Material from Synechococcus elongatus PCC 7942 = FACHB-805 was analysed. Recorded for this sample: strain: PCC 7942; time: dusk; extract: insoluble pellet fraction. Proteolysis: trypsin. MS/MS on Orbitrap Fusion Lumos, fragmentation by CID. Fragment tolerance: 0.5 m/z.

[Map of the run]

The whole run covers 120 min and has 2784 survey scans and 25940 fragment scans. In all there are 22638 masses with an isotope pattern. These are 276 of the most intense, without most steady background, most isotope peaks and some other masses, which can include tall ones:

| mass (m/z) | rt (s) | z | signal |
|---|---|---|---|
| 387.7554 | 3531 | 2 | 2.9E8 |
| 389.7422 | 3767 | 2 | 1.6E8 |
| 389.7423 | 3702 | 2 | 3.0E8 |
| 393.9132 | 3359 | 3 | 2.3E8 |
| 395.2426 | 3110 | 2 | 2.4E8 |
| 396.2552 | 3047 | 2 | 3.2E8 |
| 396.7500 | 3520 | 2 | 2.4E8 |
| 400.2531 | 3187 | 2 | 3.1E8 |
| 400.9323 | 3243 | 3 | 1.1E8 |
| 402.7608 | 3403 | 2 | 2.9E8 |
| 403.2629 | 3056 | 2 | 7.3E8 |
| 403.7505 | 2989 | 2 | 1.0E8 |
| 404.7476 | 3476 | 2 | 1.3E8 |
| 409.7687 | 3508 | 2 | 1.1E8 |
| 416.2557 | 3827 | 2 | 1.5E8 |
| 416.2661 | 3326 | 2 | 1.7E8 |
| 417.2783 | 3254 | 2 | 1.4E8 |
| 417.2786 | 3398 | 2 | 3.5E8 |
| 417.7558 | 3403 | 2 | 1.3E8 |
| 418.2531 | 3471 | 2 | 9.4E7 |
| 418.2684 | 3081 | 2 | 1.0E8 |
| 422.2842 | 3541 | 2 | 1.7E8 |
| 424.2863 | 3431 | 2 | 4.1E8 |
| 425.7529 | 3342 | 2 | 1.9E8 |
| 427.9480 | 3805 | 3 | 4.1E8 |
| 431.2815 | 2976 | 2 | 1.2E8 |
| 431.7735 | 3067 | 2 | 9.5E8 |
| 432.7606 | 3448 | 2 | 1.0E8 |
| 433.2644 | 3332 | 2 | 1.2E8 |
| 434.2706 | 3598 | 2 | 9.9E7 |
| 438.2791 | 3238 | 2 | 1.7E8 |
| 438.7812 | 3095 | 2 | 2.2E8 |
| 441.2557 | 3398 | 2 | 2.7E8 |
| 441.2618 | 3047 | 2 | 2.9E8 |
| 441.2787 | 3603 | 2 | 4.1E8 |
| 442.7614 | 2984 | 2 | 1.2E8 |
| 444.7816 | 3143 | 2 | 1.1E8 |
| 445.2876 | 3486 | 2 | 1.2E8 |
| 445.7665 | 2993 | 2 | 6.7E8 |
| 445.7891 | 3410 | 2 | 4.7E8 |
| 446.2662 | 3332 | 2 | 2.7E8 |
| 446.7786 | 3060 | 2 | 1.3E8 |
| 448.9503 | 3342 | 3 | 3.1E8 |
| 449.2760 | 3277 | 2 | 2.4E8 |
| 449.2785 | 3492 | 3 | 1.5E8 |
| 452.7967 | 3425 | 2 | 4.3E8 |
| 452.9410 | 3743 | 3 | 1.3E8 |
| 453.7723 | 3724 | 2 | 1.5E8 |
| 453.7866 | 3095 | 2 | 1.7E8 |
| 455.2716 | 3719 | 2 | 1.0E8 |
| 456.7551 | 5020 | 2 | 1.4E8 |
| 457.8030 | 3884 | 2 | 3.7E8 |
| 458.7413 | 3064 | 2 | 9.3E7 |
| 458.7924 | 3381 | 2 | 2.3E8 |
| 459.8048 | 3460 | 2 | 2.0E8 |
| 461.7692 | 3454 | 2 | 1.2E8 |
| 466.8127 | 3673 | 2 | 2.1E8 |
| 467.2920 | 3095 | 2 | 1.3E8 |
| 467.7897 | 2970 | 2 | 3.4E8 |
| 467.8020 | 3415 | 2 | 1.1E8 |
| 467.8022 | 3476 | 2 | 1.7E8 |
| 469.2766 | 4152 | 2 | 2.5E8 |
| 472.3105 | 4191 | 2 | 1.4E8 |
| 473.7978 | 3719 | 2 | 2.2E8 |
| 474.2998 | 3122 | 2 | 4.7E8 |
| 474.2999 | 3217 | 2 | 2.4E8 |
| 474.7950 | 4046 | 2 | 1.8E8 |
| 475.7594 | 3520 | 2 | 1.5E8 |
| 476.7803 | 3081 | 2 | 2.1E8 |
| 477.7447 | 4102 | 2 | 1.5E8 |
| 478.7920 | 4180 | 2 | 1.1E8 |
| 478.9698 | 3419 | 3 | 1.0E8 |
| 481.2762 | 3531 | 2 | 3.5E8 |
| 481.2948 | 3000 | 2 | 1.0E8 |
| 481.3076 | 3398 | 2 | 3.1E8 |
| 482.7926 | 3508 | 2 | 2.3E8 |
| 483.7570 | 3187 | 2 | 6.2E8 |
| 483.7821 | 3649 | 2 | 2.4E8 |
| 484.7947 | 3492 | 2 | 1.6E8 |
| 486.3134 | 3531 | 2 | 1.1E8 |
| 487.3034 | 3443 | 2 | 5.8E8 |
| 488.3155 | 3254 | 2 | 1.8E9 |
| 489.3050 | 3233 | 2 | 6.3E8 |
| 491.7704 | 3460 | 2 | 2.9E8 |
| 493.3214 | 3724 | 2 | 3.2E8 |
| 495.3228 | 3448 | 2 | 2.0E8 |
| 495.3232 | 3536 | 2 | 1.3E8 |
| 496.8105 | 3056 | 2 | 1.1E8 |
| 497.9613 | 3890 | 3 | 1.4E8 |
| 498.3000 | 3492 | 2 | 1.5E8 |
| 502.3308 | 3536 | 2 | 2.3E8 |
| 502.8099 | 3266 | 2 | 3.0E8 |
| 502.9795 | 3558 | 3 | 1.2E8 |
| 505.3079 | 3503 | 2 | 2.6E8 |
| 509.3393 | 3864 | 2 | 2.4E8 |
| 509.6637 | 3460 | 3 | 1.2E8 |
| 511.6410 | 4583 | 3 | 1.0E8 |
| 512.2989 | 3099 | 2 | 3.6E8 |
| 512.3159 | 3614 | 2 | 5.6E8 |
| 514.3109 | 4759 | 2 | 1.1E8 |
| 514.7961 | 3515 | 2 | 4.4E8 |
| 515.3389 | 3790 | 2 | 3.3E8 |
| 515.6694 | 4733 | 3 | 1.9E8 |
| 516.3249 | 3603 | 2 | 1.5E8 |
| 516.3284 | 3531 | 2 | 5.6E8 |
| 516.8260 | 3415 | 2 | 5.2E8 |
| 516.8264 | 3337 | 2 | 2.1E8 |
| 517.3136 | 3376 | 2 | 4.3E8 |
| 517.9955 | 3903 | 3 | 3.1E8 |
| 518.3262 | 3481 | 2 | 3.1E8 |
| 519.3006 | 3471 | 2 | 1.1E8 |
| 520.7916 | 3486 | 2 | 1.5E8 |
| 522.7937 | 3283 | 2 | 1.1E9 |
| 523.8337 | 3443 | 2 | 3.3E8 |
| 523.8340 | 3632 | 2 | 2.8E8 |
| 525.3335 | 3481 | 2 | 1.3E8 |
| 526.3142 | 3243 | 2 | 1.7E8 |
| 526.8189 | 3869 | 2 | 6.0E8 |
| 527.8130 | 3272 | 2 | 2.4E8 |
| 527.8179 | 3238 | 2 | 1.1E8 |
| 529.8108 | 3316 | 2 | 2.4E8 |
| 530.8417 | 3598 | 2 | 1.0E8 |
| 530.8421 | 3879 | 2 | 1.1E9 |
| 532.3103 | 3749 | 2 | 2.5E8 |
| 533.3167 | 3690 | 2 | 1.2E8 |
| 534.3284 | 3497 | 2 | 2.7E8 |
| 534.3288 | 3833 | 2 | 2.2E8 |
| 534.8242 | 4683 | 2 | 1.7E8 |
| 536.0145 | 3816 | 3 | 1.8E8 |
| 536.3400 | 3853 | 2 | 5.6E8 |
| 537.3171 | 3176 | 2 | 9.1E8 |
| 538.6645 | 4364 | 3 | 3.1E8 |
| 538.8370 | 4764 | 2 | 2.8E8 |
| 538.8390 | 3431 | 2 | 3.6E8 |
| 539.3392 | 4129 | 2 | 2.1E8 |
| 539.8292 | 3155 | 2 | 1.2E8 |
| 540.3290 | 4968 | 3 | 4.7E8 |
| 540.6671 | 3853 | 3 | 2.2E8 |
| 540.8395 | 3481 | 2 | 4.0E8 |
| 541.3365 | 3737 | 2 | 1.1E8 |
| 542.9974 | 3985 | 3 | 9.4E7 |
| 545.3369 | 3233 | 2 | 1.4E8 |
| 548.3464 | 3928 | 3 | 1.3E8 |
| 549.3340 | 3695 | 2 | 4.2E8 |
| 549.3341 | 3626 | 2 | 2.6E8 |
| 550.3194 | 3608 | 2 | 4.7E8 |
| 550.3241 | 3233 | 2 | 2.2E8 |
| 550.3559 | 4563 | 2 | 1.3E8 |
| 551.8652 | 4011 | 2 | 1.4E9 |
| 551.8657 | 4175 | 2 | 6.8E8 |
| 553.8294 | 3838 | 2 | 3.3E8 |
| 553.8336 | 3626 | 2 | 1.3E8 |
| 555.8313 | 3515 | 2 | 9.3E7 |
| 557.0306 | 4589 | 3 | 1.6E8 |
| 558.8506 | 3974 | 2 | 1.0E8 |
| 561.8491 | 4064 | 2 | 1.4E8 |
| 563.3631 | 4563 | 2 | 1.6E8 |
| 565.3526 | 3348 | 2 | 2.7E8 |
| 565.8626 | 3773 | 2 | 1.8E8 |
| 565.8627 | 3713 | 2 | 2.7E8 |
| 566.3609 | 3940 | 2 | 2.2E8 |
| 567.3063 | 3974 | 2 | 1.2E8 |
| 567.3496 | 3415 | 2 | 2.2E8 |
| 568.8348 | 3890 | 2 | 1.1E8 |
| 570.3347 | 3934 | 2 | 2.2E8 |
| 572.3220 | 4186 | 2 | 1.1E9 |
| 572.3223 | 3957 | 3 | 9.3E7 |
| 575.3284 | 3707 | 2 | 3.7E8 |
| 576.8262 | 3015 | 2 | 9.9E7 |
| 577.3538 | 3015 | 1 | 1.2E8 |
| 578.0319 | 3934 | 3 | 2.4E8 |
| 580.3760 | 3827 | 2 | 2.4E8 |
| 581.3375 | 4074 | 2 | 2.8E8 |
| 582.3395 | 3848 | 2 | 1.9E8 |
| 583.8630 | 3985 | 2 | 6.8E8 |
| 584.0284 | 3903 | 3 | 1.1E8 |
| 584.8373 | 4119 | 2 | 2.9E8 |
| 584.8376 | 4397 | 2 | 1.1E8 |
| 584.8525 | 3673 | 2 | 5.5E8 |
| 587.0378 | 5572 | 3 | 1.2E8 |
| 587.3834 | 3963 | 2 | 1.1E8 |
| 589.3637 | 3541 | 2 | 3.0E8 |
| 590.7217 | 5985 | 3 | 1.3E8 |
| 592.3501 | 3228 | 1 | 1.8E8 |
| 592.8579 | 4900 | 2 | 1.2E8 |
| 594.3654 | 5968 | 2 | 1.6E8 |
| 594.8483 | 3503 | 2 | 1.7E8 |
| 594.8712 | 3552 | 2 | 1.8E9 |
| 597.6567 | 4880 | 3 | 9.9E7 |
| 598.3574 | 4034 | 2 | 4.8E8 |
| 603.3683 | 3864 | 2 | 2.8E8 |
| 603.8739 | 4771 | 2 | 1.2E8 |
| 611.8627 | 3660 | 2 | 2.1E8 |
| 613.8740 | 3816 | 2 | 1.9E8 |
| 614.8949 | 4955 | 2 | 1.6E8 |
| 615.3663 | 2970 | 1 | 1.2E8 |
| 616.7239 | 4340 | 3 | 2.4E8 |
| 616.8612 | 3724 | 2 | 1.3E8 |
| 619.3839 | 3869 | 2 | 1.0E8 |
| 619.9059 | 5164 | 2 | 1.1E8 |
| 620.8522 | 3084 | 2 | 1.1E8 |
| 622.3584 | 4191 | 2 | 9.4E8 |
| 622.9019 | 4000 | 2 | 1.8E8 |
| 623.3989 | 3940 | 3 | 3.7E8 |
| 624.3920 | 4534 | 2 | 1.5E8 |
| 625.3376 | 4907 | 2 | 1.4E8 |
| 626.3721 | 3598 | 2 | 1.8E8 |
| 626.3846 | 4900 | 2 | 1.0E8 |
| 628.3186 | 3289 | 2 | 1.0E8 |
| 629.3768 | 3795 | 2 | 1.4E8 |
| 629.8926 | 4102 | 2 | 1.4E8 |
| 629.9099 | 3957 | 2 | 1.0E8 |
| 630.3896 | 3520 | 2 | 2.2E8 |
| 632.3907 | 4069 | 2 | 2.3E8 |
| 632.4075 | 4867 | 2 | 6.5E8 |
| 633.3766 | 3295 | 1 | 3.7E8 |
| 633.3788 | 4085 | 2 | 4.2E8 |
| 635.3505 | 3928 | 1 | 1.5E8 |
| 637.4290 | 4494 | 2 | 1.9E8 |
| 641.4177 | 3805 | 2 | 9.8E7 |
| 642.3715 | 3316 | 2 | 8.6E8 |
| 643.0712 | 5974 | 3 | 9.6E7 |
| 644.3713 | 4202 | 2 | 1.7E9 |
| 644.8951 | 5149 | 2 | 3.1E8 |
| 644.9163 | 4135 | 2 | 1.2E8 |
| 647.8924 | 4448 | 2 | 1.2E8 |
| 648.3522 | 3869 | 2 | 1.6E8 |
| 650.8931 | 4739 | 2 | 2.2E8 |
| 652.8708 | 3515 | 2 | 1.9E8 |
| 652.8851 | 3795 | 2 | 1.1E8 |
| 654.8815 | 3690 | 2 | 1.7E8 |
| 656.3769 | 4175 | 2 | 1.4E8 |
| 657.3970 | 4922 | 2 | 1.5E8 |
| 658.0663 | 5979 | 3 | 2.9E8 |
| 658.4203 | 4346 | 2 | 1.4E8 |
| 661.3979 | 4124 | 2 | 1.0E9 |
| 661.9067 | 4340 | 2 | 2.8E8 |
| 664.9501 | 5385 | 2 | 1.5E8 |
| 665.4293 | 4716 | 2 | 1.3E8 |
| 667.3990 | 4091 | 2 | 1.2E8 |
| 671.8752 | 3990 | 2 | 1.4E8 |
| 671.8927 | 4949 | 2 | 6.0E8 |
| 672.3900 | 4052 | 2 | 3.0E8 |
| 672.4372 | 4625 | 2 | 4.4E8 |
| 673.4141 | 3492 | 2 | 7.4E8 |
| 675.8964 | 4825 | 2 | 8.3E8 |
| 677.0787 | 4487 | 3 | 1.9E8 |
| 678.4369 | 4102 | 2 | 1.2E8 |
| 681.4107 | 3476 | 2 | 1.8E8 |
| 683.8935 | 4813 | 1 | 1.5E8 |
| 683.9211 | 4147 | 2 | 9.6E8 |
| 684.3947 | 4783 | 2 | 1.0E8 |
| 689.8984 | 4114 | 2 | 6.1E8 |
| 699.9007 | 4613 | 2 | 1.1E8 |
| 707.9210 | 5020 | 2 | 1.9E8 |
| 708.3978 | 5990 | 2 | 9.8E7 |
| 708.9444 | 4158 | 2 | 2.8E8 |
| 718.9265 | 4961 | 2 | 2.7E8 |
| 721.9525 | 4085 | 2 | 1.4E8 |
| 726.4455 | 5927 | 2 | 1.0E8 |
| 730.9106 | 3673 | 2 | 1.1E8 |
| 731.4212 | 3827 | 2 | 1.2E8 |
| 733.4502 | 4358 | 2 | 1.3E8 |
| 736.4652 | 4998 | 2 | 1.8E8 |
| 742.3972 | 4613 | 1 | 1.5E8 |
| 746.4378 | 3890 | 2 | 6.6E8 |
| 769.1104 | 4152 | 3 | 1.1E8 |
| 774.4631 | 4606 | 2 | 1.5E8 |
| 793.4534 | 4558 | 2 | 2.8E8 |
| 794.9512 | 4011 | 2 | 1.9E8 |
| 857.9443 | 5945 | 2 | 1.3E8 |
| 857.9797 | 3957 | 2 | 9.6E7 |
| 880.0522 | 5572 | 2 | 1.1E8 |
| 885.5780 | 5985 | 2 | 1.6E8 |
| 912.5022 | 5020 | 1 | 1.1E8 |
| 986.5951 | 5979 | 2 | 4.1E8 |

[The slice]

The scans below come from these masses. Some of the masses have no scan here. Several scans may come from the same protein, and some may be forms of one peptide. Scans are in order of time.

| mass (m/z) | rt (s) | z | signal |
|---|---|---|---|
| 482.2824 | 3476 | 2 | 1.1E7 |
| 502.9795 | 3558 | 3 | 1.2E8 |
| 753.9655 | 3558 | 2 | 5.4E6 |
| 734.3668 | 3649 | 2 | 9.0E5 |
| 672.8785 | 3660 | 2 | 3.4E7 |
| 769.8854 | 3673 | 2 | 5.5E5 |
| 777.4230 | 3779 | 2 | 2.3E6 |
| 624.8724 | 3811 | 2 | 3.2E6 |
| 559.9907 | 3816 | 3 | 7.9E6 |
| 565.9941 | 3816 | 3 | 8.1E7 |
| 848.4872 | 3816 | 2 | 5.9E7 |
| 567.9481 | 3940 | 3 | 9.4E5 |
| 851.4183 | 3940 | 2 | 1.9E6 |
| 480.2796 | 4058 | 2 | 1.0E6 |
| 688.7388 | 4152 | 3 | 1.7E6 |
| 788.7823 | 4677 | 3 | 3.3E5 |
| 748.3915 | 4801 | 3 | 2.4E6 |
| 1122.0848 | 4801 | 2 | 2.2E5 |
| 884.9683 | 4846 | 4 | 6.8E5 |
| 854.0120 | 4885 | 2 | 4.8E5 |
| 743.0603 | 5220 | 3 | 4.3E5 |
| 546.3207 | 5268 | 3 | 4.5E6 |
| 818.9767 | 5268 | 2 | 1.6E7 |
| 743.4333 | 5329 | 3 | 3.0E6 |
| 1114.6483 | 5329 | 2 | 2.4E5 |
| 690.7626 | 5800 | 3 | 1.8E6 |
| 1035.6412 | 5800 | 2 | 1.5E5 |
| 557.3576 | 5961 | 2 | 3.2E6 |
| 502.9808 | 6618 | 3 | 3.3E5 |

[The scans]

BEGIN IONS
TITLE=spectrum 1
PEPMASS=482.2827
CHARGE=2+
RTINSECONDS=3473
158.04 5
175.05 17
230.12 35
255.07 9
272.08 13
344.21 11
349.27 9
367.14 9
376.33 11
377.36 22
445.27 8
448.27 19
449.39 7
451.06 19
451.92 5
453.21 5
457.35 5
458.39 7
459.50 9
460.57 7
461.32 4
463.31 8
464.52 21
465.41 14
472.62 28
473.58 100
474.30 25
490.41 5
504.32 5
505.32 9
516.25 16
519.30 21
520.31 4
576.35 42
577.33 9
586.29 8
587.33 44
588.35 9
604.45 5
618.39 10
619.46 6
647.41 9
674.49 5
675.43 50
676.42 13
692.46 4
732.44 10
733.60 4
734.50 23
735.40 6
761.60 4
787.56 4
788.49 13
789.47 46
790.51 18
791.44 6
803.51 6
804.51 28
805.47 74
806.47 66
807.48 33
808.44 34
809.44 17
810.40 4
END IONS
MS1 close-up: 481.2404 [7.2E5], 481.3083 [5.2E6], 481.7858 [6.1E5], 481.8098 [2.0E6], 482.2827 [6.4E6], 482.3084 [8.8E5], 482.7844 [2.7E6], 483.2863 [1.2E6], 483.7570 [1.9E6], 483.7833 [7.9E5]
Fragment annotation: 175.05: y1 | 445.27: y4 | 516.25: y5 | 587.33: y6 | 377.36: b1 | 448.27: b2 | 519.30: b3 | 576.35: b4 | 675.43: b5 | 789.47: b6 | 158.04: y1-NH3 | 349.27: a1 | 647.41: a5 | 473.58: precursor-H2O^2 | 449.39: b2 iso1 | 520.31: b3 iso1 | 577.33: b4 iso1 | 588.35: y6 iso1 | 676.42: b5 iso1 | 790.51: b6 iso1
ID: [TMT6plex]-FAAGVNR (confidence 99%)

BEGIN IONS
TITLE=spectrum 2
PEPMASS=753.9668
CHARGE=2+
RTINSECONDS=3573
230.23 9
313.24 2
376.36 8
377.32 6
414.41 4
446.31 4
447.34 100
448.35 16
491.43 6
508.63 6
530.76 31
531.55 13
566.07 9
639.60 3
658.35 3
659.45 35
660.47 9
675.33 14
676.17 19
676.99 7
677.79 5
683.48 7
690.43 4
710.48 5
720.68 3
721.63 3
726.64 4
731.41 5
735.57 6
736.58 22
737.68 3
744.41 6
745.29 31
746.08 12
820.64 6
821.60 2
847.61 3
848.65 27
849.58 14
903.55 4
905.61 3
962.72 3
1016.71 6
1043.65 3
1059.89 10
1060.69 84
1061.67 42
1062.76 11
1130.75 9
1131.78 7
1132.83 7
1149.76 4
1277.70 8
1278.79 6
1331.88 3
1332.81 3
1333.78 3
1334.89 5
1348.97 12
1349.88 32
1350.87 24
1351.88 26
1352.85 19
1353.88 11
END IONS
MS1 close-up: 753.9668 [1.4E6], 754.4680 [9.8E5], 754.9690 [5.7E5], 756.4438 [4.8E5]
Fragment annotation: 376.36: y1 | 447.34: y2 | 659.45: y4 | 1016.71: y5 | 1130.75: y6 | 566.07: y6^2 | 377.32: b1 | 491.43: b2 | 848.65: b3 | 1060.69: b5 | 530.76: b5^2 | 1043.65: b5-NH3 | 820.64: a3 | 745.29: precursor-H2O^2 | 448.35: y2 iso1 | 660.47: y4 iso1 | 849.58: b3 iso1 | 1061.67: b5 iso1
ID: [TMT6plex]-FNK[TMT6plex]PDAK[TMT6plex] (confidence 98%)

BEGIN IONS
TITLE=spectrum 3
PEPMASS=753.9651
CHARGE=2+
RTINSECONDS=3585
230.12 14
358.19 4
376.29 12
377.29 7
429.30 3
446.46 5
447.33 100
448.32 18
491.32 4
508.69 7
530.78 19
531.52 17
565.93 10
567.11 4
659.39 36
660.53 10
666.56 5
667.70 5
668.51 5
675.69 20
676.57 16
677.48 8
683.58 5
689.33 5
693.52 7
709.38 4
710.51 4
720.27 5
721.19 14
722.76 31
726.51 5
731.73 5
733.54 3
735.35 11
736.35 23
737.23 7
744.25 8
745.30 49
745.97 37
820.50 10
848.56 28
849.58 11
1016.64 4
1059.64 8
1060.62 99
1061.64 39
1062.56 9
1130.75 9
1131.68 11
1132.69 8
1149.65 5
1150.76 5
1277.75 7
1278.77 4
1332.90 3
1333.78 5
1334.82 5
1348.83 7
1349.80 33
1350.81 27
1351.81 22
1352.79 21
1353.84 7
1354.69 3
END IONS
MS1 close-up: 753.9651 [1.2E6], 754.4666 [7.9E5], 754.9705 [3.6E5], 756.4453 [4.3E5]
The same precursor as scan 2 and at about the same time. The peaks in common include scan 2's b5, b5^2, y1, y2, y4, y5, y6 and y6^2.
Fragment annotation: 376.29: y1 | 447.33: y2 | 659.39: y4 | 1016.64: y5 | 1130.75: y6 | 565.93: y6^2 | 377.29: b1 | 491.32: b2 | 848.56: b3 | 1060.62: b5 | 530.78: b5^2 | 1131.68: b6 | 358.19: y1-H2O | 429.30: y2-H2O | 820.50: a3 | 745.30: precursor-H2O^2 | 448.32: y2 iso1 | 660.53: y4 iso1 | 849.58: b3 iso1 | 1061.64: b5 iso1 | 1132.69: b6 iso1
ID: [TMT6plex]-FNK[TMT6plex]PDAK[TMT6plex] (confidence 98%)

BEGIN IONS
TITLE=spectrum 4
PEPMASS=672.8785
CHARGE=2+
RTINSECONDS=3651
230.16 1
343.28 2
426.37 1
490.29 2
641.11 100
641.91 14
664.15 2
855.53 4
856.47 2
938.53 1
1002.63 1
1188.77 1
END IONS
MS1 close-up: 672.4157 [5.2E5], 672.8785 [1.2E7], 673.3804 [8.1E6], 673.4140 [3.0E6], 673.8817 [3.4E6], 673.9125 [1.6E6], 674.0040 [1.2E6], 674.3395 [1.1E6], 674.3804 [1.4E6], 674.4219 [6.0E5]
Fragment annotation: 855.53: y9 | 343.28: b1 | 490.29: b2 | 664.15: precursor-H2O^2 | 856.47: y9 iso1
ID: [TMT6plex]-LM[Oxidation]PGGVSSPVR (confidence 60%)

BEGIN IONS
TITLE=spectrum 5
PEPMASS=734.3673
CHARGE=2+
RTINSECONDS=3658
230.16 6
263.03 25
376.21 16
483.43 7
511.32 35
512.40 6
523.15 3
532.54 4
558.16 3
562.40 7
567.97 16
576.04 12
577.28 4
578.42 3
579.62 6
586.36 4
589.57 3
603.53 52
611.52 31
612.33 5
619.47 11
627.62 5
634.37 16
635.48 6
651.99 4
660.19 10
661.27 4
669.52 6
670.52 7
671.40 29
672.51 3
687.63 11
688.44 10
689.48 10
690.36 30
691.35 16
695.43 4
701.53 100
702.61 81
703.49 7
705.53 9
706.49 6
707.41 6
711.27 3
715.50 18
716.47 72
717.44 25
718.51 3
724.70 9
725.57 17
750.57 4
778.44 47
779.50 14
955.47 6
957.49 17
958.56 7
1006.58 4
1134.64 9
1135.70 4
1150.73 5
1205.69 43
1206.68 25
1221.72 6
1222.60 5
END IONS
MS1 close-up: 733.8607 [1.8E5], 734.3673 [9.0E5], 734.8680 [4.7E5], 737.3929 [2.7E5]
Fragment annotation: 263.03: y2 | 690.36: y7 | 957.49: y10 | 511.32: b3 | 778.44: b6 | 1006.58: b8 | 1134.64: b10 | 567.97: b10^2 | 1205.69: b11 | 603.53: b11^2 | 483.43: a3 | 750.57: a6 | 725.57: precursor-H2O^2 | 512.40: b3 iso1 | 691.35: y7 iso1 | 779.50: b6 iso1 | 958.56: y10 iso1 | 1135.70: b10 iso1 | 1206.68: b11 iso1
ID: [TMT6plex]-SGHPGLPMGAAPM[Oxidation] (confidence 75%) or [TMT6plex]-SGHPGLPMGAAP[Oxidation]M (confidence 25%)

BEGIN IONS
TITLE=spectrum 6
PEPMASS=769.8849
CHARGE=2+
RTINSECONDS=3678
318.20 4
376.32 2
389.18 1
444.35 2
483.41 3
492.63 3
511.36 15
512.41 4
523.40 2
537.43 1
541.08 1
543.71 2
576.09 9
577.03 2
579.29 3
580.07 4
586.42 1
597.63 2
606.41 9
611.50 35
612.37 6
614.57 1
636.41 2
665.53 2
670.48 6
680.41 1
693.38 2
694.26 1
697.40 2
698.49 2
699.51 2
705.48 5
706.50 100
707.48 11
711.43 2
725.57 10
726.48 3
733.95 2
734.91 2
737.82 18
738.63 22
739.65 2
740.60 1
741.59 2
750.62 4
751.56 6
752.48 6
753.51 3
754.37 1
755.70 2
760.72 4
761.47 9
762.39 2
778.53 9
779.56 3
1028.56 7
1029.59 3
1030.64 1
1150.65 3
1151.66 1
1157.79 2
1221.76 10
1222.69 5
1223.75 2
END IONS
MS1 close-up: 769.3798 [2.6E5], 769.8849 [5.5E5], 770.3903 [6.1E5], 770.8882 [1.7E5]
Fragment annotation: 318.20: y3 | 1028.56: y11 | 511.36: b3 | 778.53: b6 | 1150.65: b10 | 576.09: b10^2 | 1221.76: b11 | 611.50: b11^2 | 725.57: b13^2 | 483.41: a3 | 750.62: a6 | 512.41: b3 iso1 | 779.56: b6 iso1 | 1029.59: y11 iso1 | 1151.66: b10 iso1
ID: [TMT6plex]-SGHPGLPM[Oxidation]GAAPMA (confidence 90%) or [TMT6plex]-SGHPGLP[Oxidation]MGAAPMA (confidence 10%)

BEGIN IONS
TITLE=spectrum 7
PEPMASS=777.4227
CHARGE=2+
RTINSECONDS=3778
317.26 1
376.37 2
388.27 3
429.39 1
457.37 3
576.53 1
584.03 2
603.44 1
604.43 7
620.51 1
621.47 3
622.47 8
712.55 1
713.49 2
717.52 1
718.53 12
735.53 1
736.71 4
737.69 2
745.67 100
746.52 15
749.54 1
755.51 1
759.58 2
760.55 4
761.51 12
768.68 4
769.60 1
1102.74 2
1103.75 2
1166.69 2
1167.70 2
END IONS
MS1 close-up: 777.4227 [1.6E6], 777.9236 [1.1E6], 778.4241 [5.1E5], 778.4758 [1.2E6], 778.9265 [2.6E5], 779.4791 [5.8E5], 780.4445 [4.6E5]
Fragment annotation: 1166.69: y8 | 388.27: b2 | 457.37: a3 | 768.68: precursor-H2O^2 | 1167.70: y8 iso1
ID: [TMT6plex]-SAPGNVM[Oxidation]FEK[TMT6plex] (confidence 45%)

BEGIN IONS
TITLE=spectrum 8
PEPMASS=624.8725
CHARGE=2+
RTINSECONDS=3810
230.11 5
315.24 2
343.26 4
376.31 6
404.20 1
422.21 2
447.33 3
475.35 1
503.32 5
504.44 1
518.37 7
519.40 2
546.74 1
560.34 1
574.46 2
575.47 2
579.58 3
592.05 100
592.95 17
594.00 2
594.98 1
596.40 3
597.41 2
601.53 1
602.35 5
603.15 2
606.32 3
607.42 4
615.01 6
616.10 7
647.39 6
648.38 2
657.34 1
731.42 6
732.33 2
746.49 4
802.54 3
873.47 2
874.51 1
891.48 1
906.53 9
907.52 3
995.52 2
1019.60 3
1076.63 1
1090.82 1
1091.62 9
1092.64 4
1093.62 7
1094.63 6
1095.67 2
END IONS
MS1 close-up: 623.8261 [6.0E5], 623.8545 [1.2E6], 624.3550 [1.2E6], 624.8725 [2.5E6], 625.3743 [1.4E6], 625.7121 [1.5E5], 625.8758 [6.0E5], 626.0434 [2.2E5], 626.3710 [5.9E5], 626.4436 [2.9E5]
Fragment annotation: 376.31: y1 | 447.33: y2 | 518.37: y3 | 647.39: y4 | 746.49: y5 | 906.53: y6 | 343.26: b1 | 503.32: b2 | 602.35: b3 | 731.42: b4 | 802.54: b5 | 873.47: b6 | 574.46: a3 | 616.10: precursor-H2O^2 | 504.44: b2 iso1 | 519.40: y3 iso1 | 648.38: y4 iso1 | 732.33: b4 iso1 | 874.51: b6 iso1 | 907.52: y6 iso1
ID: [TMT6plex]-LC[Carbamidomethyl]VEAAK[TMT6plex] (confidence 99%)

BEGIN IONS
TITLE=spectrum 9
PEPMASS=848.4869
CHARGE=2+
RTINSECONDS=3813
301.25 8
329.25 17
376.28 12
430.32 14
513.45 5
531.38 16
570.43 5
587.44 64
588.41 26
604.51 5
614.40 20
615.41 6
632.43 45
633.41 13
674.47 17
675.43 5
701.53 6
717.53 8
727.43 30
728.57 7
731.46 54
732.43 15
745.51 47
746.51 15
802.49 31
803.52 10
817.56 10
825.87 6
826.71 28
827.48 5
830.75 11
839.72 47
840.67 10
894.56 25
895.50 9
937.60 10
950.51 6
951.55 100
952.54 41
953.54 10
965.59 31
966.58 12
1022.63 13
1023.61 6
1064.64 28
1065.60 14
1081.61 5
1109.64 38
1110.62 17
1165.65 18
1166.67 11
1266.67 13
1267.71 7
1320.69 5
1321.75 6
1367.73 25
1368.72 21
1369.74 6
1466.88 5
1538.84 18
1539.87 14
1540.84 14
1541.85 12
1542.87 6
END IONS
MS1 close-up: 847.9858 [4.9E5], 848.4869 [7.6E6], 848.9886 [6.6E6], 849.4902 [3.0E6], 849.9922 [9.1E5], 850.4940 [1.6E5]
Fragment annotation: 376.28: y1 | 587.44: y3 | 674.47: y4 | 731.46: y5 | 894.56: y6 | 951.55: y7 | 1064.64: y8 | 1165.65: y9 | 1266.67: y10 | 1367.73: y11 | 329.25: b1 | 430.32: b2 | 531.38: b3 | 632.43: b4 | 745.51: b5 | 802.49: b6 | 965.59: b7 | 1022.63: b8 | 1109.64: b9 | 1320.69: b11 | 570.43: y3-NH3 | 513.45: b3-H2O | 614.40: b4-H2O | 727.43: b5-H2O | 301.25: a1 | 604.51: a4 | 717.53: a5 | 937.60: a7 | 1081.61: a9 | 839.72: precursor-H2O^2 | 588.41: y3 iso1 | 633.41: b4 iso1 | 728.57: b5-H2O iso1 | 732.43: y5 iso1 | 746.51: b5 iso1 | 803.52: b6 iso1 | 895.50: y6 iso1 | 952.54: y7 iso1 | 966.58: b7 iso1 | 1023.61: b8 iso1 | 1065.60: y8 iso1 | 1110.62: b9 iso1 | 1166.67: y9 iso1 | 1267.71: y10 iso1 | 1368.72: y11 iso1
ID: [TMT6plex]-VTTTIGYGSPNK[TMT6plex] (confidence 99%)

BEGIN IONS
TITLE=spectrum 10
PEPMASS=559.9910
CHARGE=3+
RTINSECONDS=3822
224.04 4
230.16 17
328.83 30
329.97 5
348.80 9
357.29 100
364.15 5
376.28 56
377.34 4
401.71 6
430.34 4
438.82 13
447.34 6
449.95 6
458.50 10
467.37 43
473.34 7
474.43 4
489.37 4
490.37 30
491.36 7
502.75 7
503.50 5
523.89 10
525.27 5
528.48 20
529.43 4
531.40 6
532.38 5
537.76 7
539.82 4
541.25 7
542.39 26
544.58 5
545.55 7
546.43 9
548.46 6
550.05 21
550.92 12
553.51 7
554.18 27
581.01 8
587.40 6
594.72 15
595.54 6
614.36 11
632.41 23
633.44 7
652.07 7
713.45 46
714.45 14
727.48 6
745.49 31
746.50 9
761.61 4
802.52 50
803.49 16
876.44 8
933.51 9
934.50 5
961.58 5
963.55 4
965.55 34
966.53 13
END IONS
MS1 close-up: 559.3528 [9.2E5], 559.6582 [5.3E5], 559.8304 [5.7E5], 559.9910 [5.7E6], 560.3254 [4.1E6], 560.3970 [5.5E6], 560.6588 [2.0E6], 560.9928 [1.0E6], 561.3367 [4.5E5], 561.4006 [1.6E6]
Relative to scan 9, this peptide measures about 18.01 Da lighter. Shared peaks include scan 9's b2, b3, b4, b5, b6, b7, y1 and y3. Shifted by that mass: that scan's y5 to 713.45, y6 to 876.44, y7 to 933.51.
Fragment annotation: 376.28: y1 | 490.37: y2 | 587.40: y3 | 328.83: y4^2 | 713.45: y5 | 357.29: y5^2 | 876.44: y6 | 438.82: y6^2 | 933.51: y7 | 467.37: y7^2 | 523.89: y8^2 | 430.34: b2 | 531.40: b3 | 632.41: b4 | 745.49: b5 | 802.52: b6 | 965.55: b7 | 546.43: b9^2 | 594.72: b10^2 | 652.07: b11^2 | 473.34: y2-NH3 | 458.50: y7-H2O^2 | 614.36: b4-H2O | 727.48: b5-H2O | 554.18: precursor-H2O^3 | 377.34: y1 iso1 | 491.36: y2 iso1 | 633.44: b4 iso1 | 714.45: y5 iso1 | 746.50: b5 iso1 | 803.49: b6 iso1 | 934.50: y7 iso1 | 966.53: b7 iso1
ID: [TMT6plex]-VTTTIGYGS[Dehydrated]PNK[TMT6plex] (confidence 80%)

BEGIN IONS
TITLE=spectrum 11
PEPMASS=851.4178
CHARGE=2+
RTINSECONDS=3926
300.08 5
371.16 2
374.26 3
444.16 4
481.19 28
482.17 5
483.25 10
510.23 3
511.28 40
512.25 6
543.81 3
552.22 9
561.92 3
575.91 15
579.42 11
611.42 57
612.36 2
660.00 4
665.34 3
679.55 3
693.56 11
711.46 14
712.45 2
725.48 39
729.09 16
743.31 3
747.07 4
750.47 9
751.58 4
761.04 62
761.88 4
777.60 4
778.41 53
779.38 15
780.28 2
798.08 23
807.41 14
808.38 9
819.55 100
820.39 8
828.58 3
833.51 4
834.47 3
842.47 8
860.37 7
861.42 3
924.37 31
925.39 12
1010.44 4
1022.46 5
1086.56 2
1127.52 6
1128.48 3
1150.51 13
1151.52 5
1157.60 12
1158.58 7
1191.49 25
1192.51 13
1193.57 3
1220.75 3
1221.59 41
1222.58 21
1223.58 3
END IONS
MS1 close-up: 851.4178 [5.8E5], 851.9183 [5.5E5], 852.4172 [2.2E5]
Against scan 6, the neutral mass is about 163.07 Da heavier. Shared peaks include that scan's b3, b6, b10, b10^2, b11, b11^2 and b13^2. Shifted by that mass: scan 6's y3 to 481.19 (y4 here), y11 to 1191.49 (y12 here).
Fragment annotation: 481.19: y4 | 552.22: y5 | 924.37: y9 | 1191.49: y12 | 693.56: y14^2 | 374.26: b2 | 511.28: b3 | 665.34: b5 | 778.41: b6 | 1022.46: b8 | 1150.51: b10 | 575.91: b10^2 | 1221.59: b11 | 611.42: b11^2 | 725.48: b13^2 | 761.04: b14^2 | 483.25: a3 | 750.47: a6 | 842.47: precursor-H2O^2 | 482.17: y4 iso1 | 512.25: b3 iso1 | 779.38: b6 iso1 | 925.39: y9 iso1 | 1151.52: b10 iso1 | 1192.51: y12 iso1 | 1222.58: b11 iso1
ID: [TMT6plex]-SGHPGLPM[Oxidation]GAAPMAY (confidence 90%) or [TMT6plex]-SGHPGLP[Oxidation]MGAAPMAY (confidence 5%)

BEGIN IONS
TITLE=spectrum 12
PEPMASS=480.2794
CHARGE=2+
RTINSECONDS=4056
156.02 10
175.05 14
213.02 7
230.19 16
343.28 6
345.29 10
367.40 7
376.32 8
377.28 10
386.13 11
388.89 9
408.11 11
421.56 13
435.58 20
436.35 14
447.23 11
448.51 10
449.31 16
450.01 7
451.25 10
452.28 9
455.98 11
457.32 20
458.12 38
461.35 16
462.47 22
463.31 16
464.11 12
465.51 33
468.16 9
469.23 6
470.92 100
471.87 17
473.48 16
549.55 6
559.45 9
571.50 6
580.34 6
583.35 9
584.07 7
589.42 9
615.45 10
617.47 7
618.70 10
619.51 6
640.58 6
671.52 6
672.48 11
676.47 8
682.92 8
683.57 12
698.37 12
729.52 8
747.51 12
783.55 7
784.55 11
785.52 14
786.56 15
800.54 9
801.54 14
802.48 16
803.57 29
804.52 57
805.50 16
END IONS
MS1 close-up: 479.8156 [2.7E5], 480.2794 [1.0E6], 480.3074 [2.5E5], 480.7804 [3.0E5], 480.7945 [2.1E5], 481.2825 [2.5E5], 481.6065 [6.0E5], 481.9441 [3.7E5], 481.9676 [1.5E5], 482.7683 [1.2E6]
Fragment annotation: 156.02: y1 | 213.02: y2 | 583.35: y6 | 377.28: b1 | 589.42: b3 | 676.47: b4 | 747.51: b5 | 804.52: b6 | 458.12: b2-H2O | 571.50: b3-H2O | 729.52: b5-H2O | 786.56: b6-H2O | 470.92: precursor-H2O^2 | 805.50: b6 iso1
ID: [TMT6plex]-FVLSAGH (confidence 90%)

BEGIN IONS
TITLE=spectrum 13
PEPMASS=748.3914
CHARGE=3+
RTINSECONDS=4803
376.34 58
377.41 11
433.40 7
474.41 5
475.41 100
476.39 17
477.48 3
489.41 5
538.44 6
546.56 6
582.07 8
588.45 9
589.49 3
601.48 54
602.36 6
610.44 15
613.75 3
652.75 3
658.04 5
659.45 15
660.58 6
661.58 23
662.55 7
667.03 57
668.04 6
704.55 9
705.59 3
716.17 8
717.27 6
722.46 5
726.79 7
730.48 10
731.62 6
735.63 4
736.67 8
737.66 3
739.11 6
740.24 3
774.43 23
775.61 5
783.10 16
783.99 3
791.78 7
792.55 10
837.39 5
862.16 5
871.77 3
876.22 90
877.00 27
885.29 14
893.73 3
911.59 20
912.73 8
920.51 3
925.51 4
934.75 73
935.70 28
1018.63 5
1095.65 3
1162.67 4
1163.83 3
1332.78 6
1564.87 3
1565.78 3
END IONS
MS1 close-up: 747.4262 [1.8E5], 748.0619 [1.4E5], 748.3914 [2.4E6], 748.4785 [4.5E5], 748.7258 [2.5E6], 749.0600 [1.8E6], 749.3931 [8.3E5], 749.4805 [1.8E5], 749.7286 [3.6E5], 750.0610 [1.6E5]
Fragment annotation: 376.34: y1 | 475.41: y2 | 661.58: y3 | 911.59: y5 | 735.63: y11^2 | 489.41: b2 | 588.45: b3 | 659.45: b4 | 774.43: b5 | 1018.63: b7 | 538.44: b8^2 | 1162.67: b9 | 582.07: b9^2 | 610.44: b10^2 | 1332.78: b11 | 667.03: b11^2 | 885.29: b14^2 | 934.75: b15^2 | 730.48: y4-H2O | 601.48: b10-H2O^2 | 658.04: b11-H2O^2 | 1564.87: b13-H2O | 783.10: b13-H2O^2 | 876.22: b14-H2O^2 | 925.51: b15-H2O^2 | 377.41: y1 iso1 | 476.39: y2 iso1 | 589.49: b3 iso1 | 660.58: b4 iso1 | 662.55: y3 iso1 | 731.62: y4-H2O iso1 | 775.61: b5 iso1 | 912.73: y5 iso1 | 1163.83: b9 iso1 | 1565.78: b13-H2O iso1
ID: [TMT6plex]-C[Carbamidomethyl]VVADPM[Oxidation]GSGLYSWVK[TMT6plex] (confidence 99%)

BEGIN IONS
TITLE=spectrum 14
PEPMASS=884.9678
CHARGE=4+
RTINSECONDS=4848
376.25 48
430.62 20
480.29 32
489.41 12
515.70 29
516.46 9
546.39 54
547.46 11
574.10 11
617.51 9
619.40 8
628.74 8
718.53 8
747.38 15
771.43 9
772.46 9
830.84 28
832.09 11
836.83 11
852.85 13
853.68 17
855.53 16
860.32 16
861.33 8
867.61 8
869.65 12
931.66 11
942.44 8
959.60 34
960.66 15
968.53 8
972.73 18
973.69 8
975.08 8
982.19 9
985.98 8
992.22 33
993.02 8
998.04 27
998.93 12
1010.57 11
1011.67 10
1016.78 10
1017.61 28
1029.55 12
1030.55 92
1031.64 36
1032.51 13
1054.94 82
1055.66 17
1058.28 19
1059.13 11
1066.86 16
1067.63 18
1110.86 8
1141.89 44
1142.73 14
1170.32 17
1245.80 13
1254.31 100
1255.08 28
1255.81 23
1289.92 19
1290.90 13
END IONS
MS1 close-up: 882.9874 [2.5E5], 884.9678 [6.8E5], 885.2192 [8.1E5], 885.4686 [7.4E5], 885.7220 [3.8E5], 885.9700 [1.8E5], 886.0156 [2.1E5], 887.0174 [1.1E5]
Fragment annotation: 376.25: y1 | 489.41: y2 | 546.39: y3 | 617.51: y4 | 718.53: y5 | 1141.89: y20^2 | 1170.32: y21^2 | 1254.31: y23^2 | 1289.92: y24^2 | 619.40: b3 | 747.38: b4 | 959.60: b6 | 480.29: b6^2 | 1030.55: b7 | 1255.81: b10 | 942.44: b6-NH3 | 547.46: y3 iso1 | 960.66: b6 iso1 | 1031.64: b7 iso1
ID: [TMT6plex]-EIM[Oxidation]QLVAPAGPMYQAGTLSGNPLAM[Dioxidation]TAGIK[TMT6plex] (confidence 20%) or [TMT6plex]-EIM[Oxidation]QLVAPAGPM[Dioxidation]YQAGTLSGNPLAMTAGIK[TMT6plex] (confidence 15%)

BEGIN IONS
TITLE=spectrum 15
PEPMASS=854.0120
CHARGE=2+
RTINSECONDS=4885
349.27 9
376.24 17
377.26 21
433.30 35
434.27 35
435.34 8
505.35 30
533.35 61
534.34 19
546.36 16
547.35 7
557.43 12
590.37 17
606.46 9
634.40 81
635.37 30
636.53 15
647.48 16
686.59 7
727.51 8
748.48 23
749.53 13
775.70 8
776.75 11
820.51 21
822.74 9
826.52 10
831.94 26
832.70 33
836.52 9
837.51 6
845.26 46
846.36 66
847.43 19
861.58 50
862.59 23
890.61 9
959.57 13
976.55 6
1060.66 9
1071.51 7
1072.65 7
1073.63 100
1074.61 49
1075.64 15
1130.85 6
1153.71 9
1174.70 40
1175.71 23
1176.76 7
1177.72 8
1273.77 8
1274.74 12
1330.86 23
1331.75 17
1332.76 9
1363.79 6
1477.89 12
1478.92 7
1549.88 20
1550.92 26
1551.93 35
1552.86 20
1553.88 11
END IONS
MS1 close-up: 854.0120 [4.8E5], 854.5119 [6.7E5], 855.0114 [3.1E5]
Fragment annotation: 376.24: y1 | 433.30: y2 | 546.36: y3 | 647.48: y4 | 748.48: y5 | 861.58: y6 | 976.55: y7 | 1073.63: y8 | 1174.70: y9 | 1273.77: y10 | 1330.86: y11 | 377.26: b1 | 533.35: b3 | 634.40: b4 | 846.36: b6 | 959.57: b7 | 1060.66: b8 | 1274.74: b10 | 349.27: a1 | 505.35: a3 | 606.46: a4 | 845.26: precursor-H2O^2 | 534.34: b3 iso1 | 547.35: y3 iso1 | 635.37: b4 iso1 | 749.53: y5 iso1 | 847.43: b6 iso1 | 862.59: y6 iso1 | 1074.61: y8 iso1 | 1175.71: y9 iso1
ID: [TMT6plex]-FGVTPDLTTLGK[TMT6plex] (confidence 99%)

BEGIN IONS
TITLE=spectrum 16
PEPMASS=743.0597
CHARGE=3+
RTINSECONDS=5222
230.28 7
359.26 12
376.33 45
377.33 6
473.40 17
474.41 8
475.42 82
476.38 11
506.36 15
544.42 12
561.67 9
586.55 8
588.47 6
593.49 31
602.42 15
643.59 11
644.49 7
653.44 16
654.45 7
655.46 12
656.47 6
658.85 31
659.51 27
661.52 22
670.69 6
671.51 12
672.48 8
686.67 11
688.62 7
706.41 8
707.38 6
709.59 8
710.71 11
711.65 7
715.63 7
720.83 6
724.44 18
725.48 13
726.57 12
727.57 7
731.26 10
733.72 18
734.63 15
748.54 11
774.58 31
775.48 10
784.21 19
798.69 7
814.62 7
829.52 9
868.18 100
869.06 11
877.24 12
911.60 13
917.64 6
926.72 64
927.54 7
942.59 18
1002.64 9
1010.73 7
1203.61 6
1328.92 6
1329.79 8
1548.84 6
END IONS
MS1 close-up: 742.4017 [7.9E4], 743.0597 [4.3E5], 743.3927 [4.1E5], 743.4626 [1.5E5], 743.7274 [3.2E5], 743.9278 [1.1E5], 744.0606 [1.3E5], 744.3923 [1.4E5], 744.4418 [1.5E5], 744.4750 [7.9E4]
Compared with scan 13, this peptide measures about 16.00 Da lighter. The peaks in common include scan 13's b3, b4, b5, y1, y2, y3 and y5. Shifted by that mass, divided by the ion's charge: that scan's b7 to 1002.64, b10^2 to 602.42, b11^2 to 658.85, b14^2 to 877.24, b15^2 to 926.72.
Fragment annotation: 376.33: y1 | 475.42: y2 | 661.52: y3 | 748.54: y4 | 911.60: y5 | 588.47: b3 | 659.51: b4 | 774.58: b5 | 1002.64: b7 | 1203.61: b10 | 602.42: b10^2 | 658.85: b11^2 | 784.21: b13^2 | 877.24: b14^2 | 926.72: b15^2 | 359.26: y1-NH3 | 593.49: b10-H2O^2 | 1548.84: b13-H2O | 868.18: b14-H2O^2 | 917.64: b15-H2O^2 | 377.33: y1 iso1 | 476.38: y2 iso1 | 775.48: b5 iso1
ID: [TMT6plex]-C[Carbamidomethyl]VVADPMGSGLYSWVK[TMT6plex] (confidence 99%)

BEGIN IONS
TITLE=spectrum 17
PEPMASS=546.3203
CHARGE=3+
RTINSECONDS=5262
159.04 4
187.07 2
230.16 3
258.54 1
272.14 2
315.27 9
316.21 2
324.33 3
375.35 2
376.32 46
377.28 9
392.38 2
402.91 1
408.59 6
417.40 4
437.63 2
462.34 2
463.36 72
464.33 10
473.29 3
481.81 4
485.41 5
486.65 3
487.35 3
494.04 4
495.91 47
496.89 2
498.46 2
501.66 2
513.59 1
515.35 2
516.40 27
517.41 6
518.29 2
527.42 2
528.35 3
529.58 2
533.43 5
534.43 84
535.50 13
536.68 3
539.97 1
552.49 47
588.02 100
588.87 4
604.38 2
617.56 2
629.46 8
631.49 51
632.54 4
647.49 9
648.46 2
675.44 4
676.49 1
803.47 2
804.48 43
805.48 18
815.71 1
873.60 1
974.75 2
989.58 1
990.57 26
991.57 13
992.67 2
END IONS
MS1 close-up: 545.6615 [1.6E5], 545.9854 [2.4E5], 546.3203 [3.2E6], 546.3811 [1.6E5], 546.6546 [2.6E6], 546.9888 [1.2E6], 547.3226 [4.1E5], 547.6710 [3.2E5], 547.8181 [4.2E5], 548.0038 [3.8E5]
Fragment annotation: 376.32: y1 | 463.36: y2 | 534.43: y3 | 647.49: y4 | 324.33: y4^2 | 417.40: y5^2 | 481.81: y6^2 | 675.44: b4 | 804.48: b5 | 990.57: b6 | 495.91: b6^2 | 552.49: b7^2 | 588.02: b8^2 | 631.49: b9^2 | 516.40: y3-H2O | 629.46: y4-H2O | 315.27: a1 | 462.34: a2 | 159.04: imm. W | 377.28: y1 iso1 | 464.33: y2 iso1 | 535.50: y3 iso1 | 648.46: y4 iso1 | 676.49: b4 iso1 | 805.48: b5 iso1 | 991.57: b6 iso1
ID: [TMT6plex]-LFNAEWLASK[TMT6plex] (confidence 99%)

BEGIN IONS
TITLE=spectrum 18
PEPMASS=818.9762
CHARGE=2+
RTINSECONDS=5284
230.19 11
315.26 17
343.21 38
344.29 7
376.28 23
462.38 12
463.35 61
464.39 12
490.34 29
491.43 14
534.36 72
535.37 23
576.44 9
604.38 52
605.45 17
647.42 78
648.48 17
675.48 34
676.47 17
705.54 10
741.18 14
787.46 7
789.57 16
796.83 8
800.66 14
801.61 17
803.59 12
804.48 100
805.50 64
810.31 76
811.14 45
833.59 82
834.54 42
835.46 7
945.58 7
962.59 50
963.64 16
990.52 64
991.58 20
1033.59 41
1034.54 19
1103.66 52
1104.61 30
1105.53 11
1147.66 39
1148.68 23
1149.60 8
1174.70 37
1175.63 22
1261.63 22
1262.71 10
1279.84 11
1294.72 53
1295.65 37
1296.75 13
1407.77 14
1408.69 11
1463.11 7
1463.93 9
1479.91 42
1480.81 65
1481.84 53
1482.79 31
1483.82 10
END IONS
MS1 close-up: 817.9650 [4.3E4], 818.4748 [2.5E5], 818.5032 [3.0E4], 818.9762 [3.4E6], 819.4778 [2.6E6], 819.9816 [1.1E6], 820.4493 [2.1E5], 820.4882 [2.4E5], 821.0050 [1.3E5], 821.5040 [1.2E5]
Same neutral mass as scan 17, at another charge and at about the same time. Recurring here: that scan's b4, b5, b6, y1, y2, y3 and y4.
Fragment annotation: 376.28: y1 | 463.35: y2 | 534.36: y3 | 647.42: y4 | 833.59: y5 | 962.59: y6 | 1033.59: y7 | 1147.66: y8 | 1294.72: y9 | 343.21: b1 | 490.34: b2 | 604.38: b3 | 675.48: b4 | 804.48: b5 | 990.52: b6 | 1103.66: b7 | 1174.70: b8 | 1261.63: b9 | 945.58: y6-NH3 | 787.46: b5-NH3 | 315.26: a1 | 462.38: a2 | 576.44: a3 | 810.31: precursor-H2O^2 | 464.39: y2 iso1 | 535.37: y3 iso1 | 605.45: b3 iso1 | 648.48: y4 iso1 | 676.47: b4 iso1 | 805.50: b5 iso1 | 834.54: y5 iso1 | 963.64: y6 iso1 | 991.58: b6 iso1 | 1034.54: y7 iso1 | 1104.61: b7 iso1 | 1148.68: y8 iso1 | 1175.63: b8 iso1 | 1262.71: b9 iso1 | 1295.65: y9 iso1
ID: [TMT6plex]-LFNAEWLASK[TMT6plex] (confidence 99%)

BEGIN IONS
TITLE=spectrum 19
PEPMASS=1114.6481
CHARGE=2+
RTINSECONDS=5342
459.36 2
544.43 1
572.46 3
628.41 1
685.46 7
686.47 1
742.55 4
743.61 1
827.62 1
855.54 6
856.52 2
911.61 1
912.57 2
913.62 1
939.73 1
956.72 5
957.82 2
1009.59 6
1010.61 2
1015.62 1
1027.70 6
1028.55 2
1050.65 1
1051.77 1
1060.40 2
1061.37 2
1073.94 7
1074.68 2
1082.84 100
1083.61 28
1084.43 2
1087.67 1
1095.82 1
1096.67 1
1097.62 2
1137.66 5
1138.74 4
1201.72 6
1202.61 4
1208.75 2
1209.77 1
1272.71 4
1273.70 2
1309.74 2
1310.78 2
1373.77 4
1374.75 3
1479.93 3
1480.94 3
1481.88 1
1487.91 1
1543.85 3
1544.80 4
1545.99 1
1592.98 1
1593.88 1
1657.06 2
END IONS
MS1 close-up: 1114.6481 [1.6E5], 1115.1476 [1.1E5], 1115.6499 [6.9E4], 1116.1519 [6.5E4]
Fragment annotation: 628.41: y6 | 1201.72: y11 | 1272.71: y12 | 1373.77: y13 | 1543.85: y15 | 459.36: b2 | 572.46: b3 | 685.46: b4 | 742.55: b5 | 855.54: b6 | 956.72: b7 | 1027.70: b8 | 1009.59: b8-H2O | 686.47: b4 iso1 | 743.61: b5 iso1 | 856.52: b6 iso1 | 957.82: b7 iso1 | 1028.55: b8 iso1 | 1202.61: y11 iso1 | 1273.70: y12 iso1 | 1374.75: y13 iso1 | 1544.80: y15 iso1
ID: [TMT6plex]-TQLLGLTAPEM[Oxidation]TVLIGGLR (confidence 90%)

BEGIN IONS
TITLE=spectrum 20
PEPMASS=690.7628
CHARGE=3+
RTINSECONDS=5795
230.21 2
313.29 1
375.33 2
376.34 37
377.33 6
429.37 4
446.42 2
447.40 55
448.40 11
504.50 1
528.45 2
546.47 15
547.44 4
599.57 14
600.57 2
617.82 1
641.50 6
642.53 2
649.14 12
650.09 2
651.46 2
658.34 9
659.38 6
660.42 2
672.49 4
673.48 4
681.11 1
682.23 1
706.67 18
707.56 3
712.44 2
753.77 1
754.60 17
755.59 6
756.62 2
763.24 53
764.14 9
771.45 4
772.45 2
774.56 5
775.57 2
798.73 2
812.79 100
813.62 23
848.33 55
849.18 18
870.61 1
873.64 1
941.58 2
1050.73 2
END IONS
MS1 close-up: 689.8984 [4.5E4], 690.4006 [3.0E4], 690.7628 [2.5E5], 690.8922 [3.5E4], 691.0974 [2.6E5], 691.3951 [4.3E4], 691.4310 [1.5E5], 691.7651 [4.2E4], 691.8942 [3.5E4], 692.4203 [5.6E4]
Fragment annotation: 376.34: y1 | 447.40: y2 | 546.47: y3 | 774.56: y5 | 754.60: b6 | 1050.73: b9 | 599.57: b10^2 | 649.14: b11^2 | 763.24: b13^2 | 812.79: b14^2 | 848.33: b15^2 | 429.37: y2-H2O | 528.45: y3-H2O | 706.67: b12^2 or y11-H2O^2 | 377.33: y1 iso1 | 448.40: y2 iso1 | 547.44: y3 iso1 | 755.59: b6 iso1 | 775.57: y5 iso1
ID: [TMT6plex]-LGAAVLPAQFVDLVAK[TMT6plex] (confidence 99%)

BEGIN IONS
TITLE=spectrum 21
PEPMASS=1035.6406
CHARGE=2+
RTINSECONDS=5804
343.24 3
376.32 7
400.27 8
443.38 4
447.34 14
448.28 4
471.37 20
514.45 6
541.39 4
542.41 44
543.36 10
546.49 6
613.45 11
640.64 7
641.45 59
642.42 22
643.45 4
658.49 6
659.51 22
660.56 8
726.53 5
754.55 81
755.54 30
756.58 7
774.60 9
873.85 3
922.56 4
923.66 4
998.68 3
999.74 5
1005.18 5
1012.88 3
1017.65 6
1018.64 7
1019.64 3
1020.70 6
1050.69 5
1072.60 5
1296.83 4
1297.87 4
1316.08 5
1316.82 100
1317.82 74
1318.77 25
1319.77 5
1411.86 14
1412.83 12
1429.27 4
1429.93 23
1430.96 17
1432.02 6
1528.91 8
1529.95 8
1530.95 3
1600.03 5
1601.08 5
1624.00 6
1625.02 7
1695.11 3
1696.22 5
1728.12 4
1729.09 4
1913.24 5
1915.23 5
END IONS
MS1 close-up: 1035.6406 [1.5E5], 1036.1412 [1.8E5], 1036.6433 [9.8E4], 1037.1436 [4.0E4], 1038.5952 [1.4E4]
Same neutral mass as scan 20, at another charge and at about the same time. The peaks in common include that scan's b6, b9, y1, y2, y3 and y5.
Fragment annotation: 376.32: y1 | 447.34: y2 | 546.49: y3 | 659.51: y4 | 774.60: y5 | 1020.70: y7 | 1316.82: y10 | 1429.93: y11 | 1528.91: y12 | 1600.03: y13 | 1728.12: y15 | 343.24: b1 | 400.27: b2 | 471.37: b3 | 542.41: b4 | 641.45: b5 | 754.55: b6 | 922.56: b8 | 1050.69: b9 | 1296.83: b11 | 1411.86: b12 | 1624.00: b14 | 1695.11: b15 | 443.38: a3 | 514.45: a4 | 613.45: a5 | 726.53: a6 | 448.28: y2 iso1 | 543.36: b4 iso1 | 642.42: b5 iso1 | 660.56: y4 iso1 | 755.54: b6 iso1 | 1297.87: b11 iso1 | 1317.82: y10 iso1 | 1430.96: y11 iso1 | 1529.95: y12 iso1 | 1601.08: y13 iso1 | 1625.02: b14 iso1 | 1729.09: y15 iso1
ID: [TMT6plex]-LGAAVLPAQFVDLVAK[TMT6plex] (confidence 99%)

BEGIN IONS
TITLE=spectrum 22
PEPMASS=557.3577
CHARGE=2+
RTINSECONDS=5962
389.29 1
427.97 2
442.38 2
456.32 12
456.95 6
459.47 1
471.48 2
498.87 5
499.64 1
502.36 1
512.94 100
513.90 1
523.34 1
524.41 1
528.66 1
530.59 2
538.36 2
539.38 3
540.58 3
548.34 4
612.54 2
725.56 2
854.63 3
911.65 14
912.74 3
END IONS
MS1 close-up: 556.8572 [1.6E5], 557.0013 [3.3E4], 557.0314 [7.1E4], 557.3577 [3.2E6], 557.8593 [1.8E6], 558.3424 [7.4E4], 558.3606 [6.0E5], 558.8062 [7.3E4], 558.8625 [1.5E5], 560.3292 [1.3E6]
Fragment annotation: 442.38: b2 | 612.54: b4 | 725.56: b5 | 854.63: b6 | 911.65: b7 | 548.34: precursor-H2O^2 | 912.74: b7 iso1
ID: [TMT6plex]-VLAVLEGIA (confidence 99%)

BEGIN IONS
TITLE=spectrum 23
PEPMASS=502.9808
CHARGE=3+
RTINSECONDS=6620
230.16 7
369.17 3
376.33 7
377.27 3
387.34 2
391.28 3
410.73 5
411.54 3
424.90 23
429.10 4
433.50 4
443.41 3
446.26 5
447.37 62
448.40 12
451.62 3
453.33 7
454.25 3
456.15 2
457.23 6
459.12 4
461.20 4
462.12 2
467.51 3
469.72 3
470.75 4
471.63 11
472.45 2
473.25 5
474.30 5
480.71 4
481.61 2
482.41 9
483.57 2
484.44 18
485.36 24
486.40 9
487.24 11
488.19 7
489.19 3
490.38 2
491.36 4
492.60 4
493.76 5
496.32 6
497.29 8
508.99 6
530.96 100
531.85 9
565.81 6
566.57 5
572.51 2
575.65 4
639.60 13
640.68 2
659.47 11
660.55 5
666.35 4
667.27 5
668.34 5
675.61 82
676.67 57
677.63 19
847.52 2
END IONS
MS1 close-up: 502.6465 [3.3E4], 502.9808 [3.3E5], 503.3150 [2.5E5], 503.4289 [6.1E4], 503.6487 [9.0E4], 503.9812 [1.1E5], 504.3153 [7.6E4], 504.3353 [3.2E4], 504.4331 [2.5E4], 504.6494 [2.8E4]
Same neutral mass as scan 2, in a different charge state, but 51 min later. Shared peaks include that scan's b2, b5^2, y1, y2 and y4.
Fragment annotation: 376.33: y1 | 447.37: y2 | 659.47: y4 | 491.36: b2 | 424.90: b3^2 | 530.96: b5^2 | 497.29: precursor-H2O^3 | 448.40: y2 iso1 | 660.55: y4 iso1
ID: [TMT6plex]-FNK[TMT6plex]PDAK[TMT6plex] (confidence 99%)

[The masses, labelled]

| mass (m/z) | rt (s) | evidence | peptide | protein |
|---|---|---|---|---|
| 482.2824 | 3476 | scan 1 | [TMT6plex]-FAAGVNR | ATPase (Q31QL5) |
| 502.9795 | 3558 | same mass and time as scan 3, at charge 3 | [TMT6plex]-FNK[TMT6plex]PDAK[TMT6plex] | Transketolase (Q31QU9) |
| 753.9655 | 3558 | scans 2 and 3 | [TMT6plex]-FNK[TMT6plex]PDAK[TMT6plex] | Transketolase (Q31QU9) |
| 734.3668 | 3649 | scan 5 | [TMT6plex]-SGHPGLPMGAAPM[Oxidation] (site uncertain) | Transketolase (Q31QU9) |
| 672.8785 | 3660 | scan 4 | [TMT6plex]-LM[Oxidation]PGGVSSPVR (uncertain) | hemL, if the peptide is right |
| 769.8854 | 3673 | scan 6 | [TMT6plex]-SGHPGLPM[Oxidation]GAAPMA (site uncertain) | Transketolase (Q31QU9) |
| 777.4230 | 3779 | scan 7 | [TMT6plex]-SAPGNVM[Oxidation]FEK[TMT6plex] (only a guess) | Transketolase (Q31QU9), if the peptide is right |
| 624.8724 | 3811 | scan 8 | [TMT6plex]-LC[Carbamidomethyl]VEAAK[TMT6plex] | Transketolase (Q31QU9) |
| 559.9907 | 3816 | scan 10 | [TMT6plex]-VTTTIGYGS[Dehydrated]PNK[TMT6plex] (uncertain) | Transketolase (Q31QU9), if the peptide is right |
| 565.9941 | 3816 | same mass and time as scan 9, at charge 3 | [TMT6plex]-VTTTIGYGSPNK[TMT6plex] | Transketolase (Q31QU9) |
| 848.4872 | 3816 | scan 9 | [TMT6plex]-VTTTIGYGSPNK[TMT6plex] | Transketolase (Q31QU9) |
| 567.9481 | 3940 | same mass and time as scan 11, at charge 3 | [TMT6plex]-SGHPGLPM[Oxidation]GAAPMAY (site uncertain) | Transketolase (Q31QU9) |
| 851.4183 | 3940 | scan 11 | [TMT6plex]-SGHPGLPM[Oxidation]GAAPMAY (site uncertain) | Transketolase (Q31QU9) |
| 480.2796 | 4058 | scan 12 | [TMT6plex]-FVLSAGH | Transketolase (Q31QU9) |
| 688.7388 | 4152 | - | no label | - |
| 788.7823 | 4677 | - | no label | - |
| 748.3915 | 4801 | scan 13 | [TMT6plex]-C[Carbamidomethyl]VVADPM[Oxidation]GSGLYSWVK[TMT6plex] | cysteine synthase (Q31RW6) |
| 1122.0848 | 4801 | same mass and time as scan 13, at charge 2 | [TMT6plex]-C[Carbamidomethyl]VVADPM[Oxidation]GSGLYSWVK[TMT6plex] | cysteine synthase (Q31RW6) |
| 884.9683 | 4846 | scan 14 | [TMT6plex]-EIM[Oxidation]QLVAPAGPMYQAGTLSGNPLAM[Dioxidation]TAGIK[TMT6plex] (only a guess) | hemL, if the peptide is right |
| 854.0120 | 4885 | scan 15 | [TMT6plex]-FGVTPDLTTLGK[TMT6plex] | hemL |
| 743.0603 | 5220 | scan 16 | [TMT6plex]-C[Carbamidomethyl]VVADPMGSGLYSWVK[TMT6plex] | cysteine synthase (Q31RW6) |
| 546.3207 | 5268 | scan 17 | [TMT6plex]-LFNAEWLASK[TMT6plex] | cysteine synthase (Q31RW6) |
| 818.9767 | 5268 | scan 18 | [TMT6plex]-LFNAEWLASK[TMT6plex] | cysteine synthase (Q31RW6) |
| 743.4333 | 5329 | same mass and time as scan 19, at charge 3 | [TMT6plex]-TQLLGLTAPEM[Oxidation]TVLIGGLR | katG |
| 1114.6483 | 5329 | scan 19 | [TMT6plex]-TQLLGLTAPEM[Oxidation]TVLIGGLR | katG |
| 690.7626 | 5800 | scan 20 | [TMT6plex]-LGAAVLPAQFVDLVAK[TMT6plex] | ATPase (Q31QL5) |
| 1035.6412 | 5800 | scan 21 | [TMT6plex]-LGAAVLPAQFVDLVAK[TMT6plex] | ATPase (Q31QL5) |
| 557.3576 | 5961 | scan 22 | [TMT6plex]-VLAVLEGIA | katG |
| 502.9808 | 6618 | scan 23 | [TMT6plex]-FNK[TMT6plex]PDAK[TMT6plex] | Transketolase (Q31QU9) |

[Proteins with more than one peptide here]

- Scans 1, 20 and 21: 2 peptides of ATPase (Synpcc7942_0622, Q31QL5). These scans cover residues 65-80 and 414-420 of its 665 residues.
- Scans 2, 3, 5, 6, 8, 9, 11, 12 and 23: 7 peptides of Transketolase (Synpcc7942_0538, Q31QU9). These scans cover residues 29-43, 65-71, 143-149, 250-261 and 567-573 of its 668 residues. Scans 7 and 10 may belong here too.
- Scans 13, 16, 17 and 18: 2 peptides of cysteine synthase (Synpcc7942_0171, Q31RW6). These scans cover residues 245-260 and 354-363 of its 372 residues.
- Scans 19 and 22: 2 peptides of Catalase-peroxidase (katG, Q31MN3). These scans cover residues 506-514 and 595-613 of its 720 residues.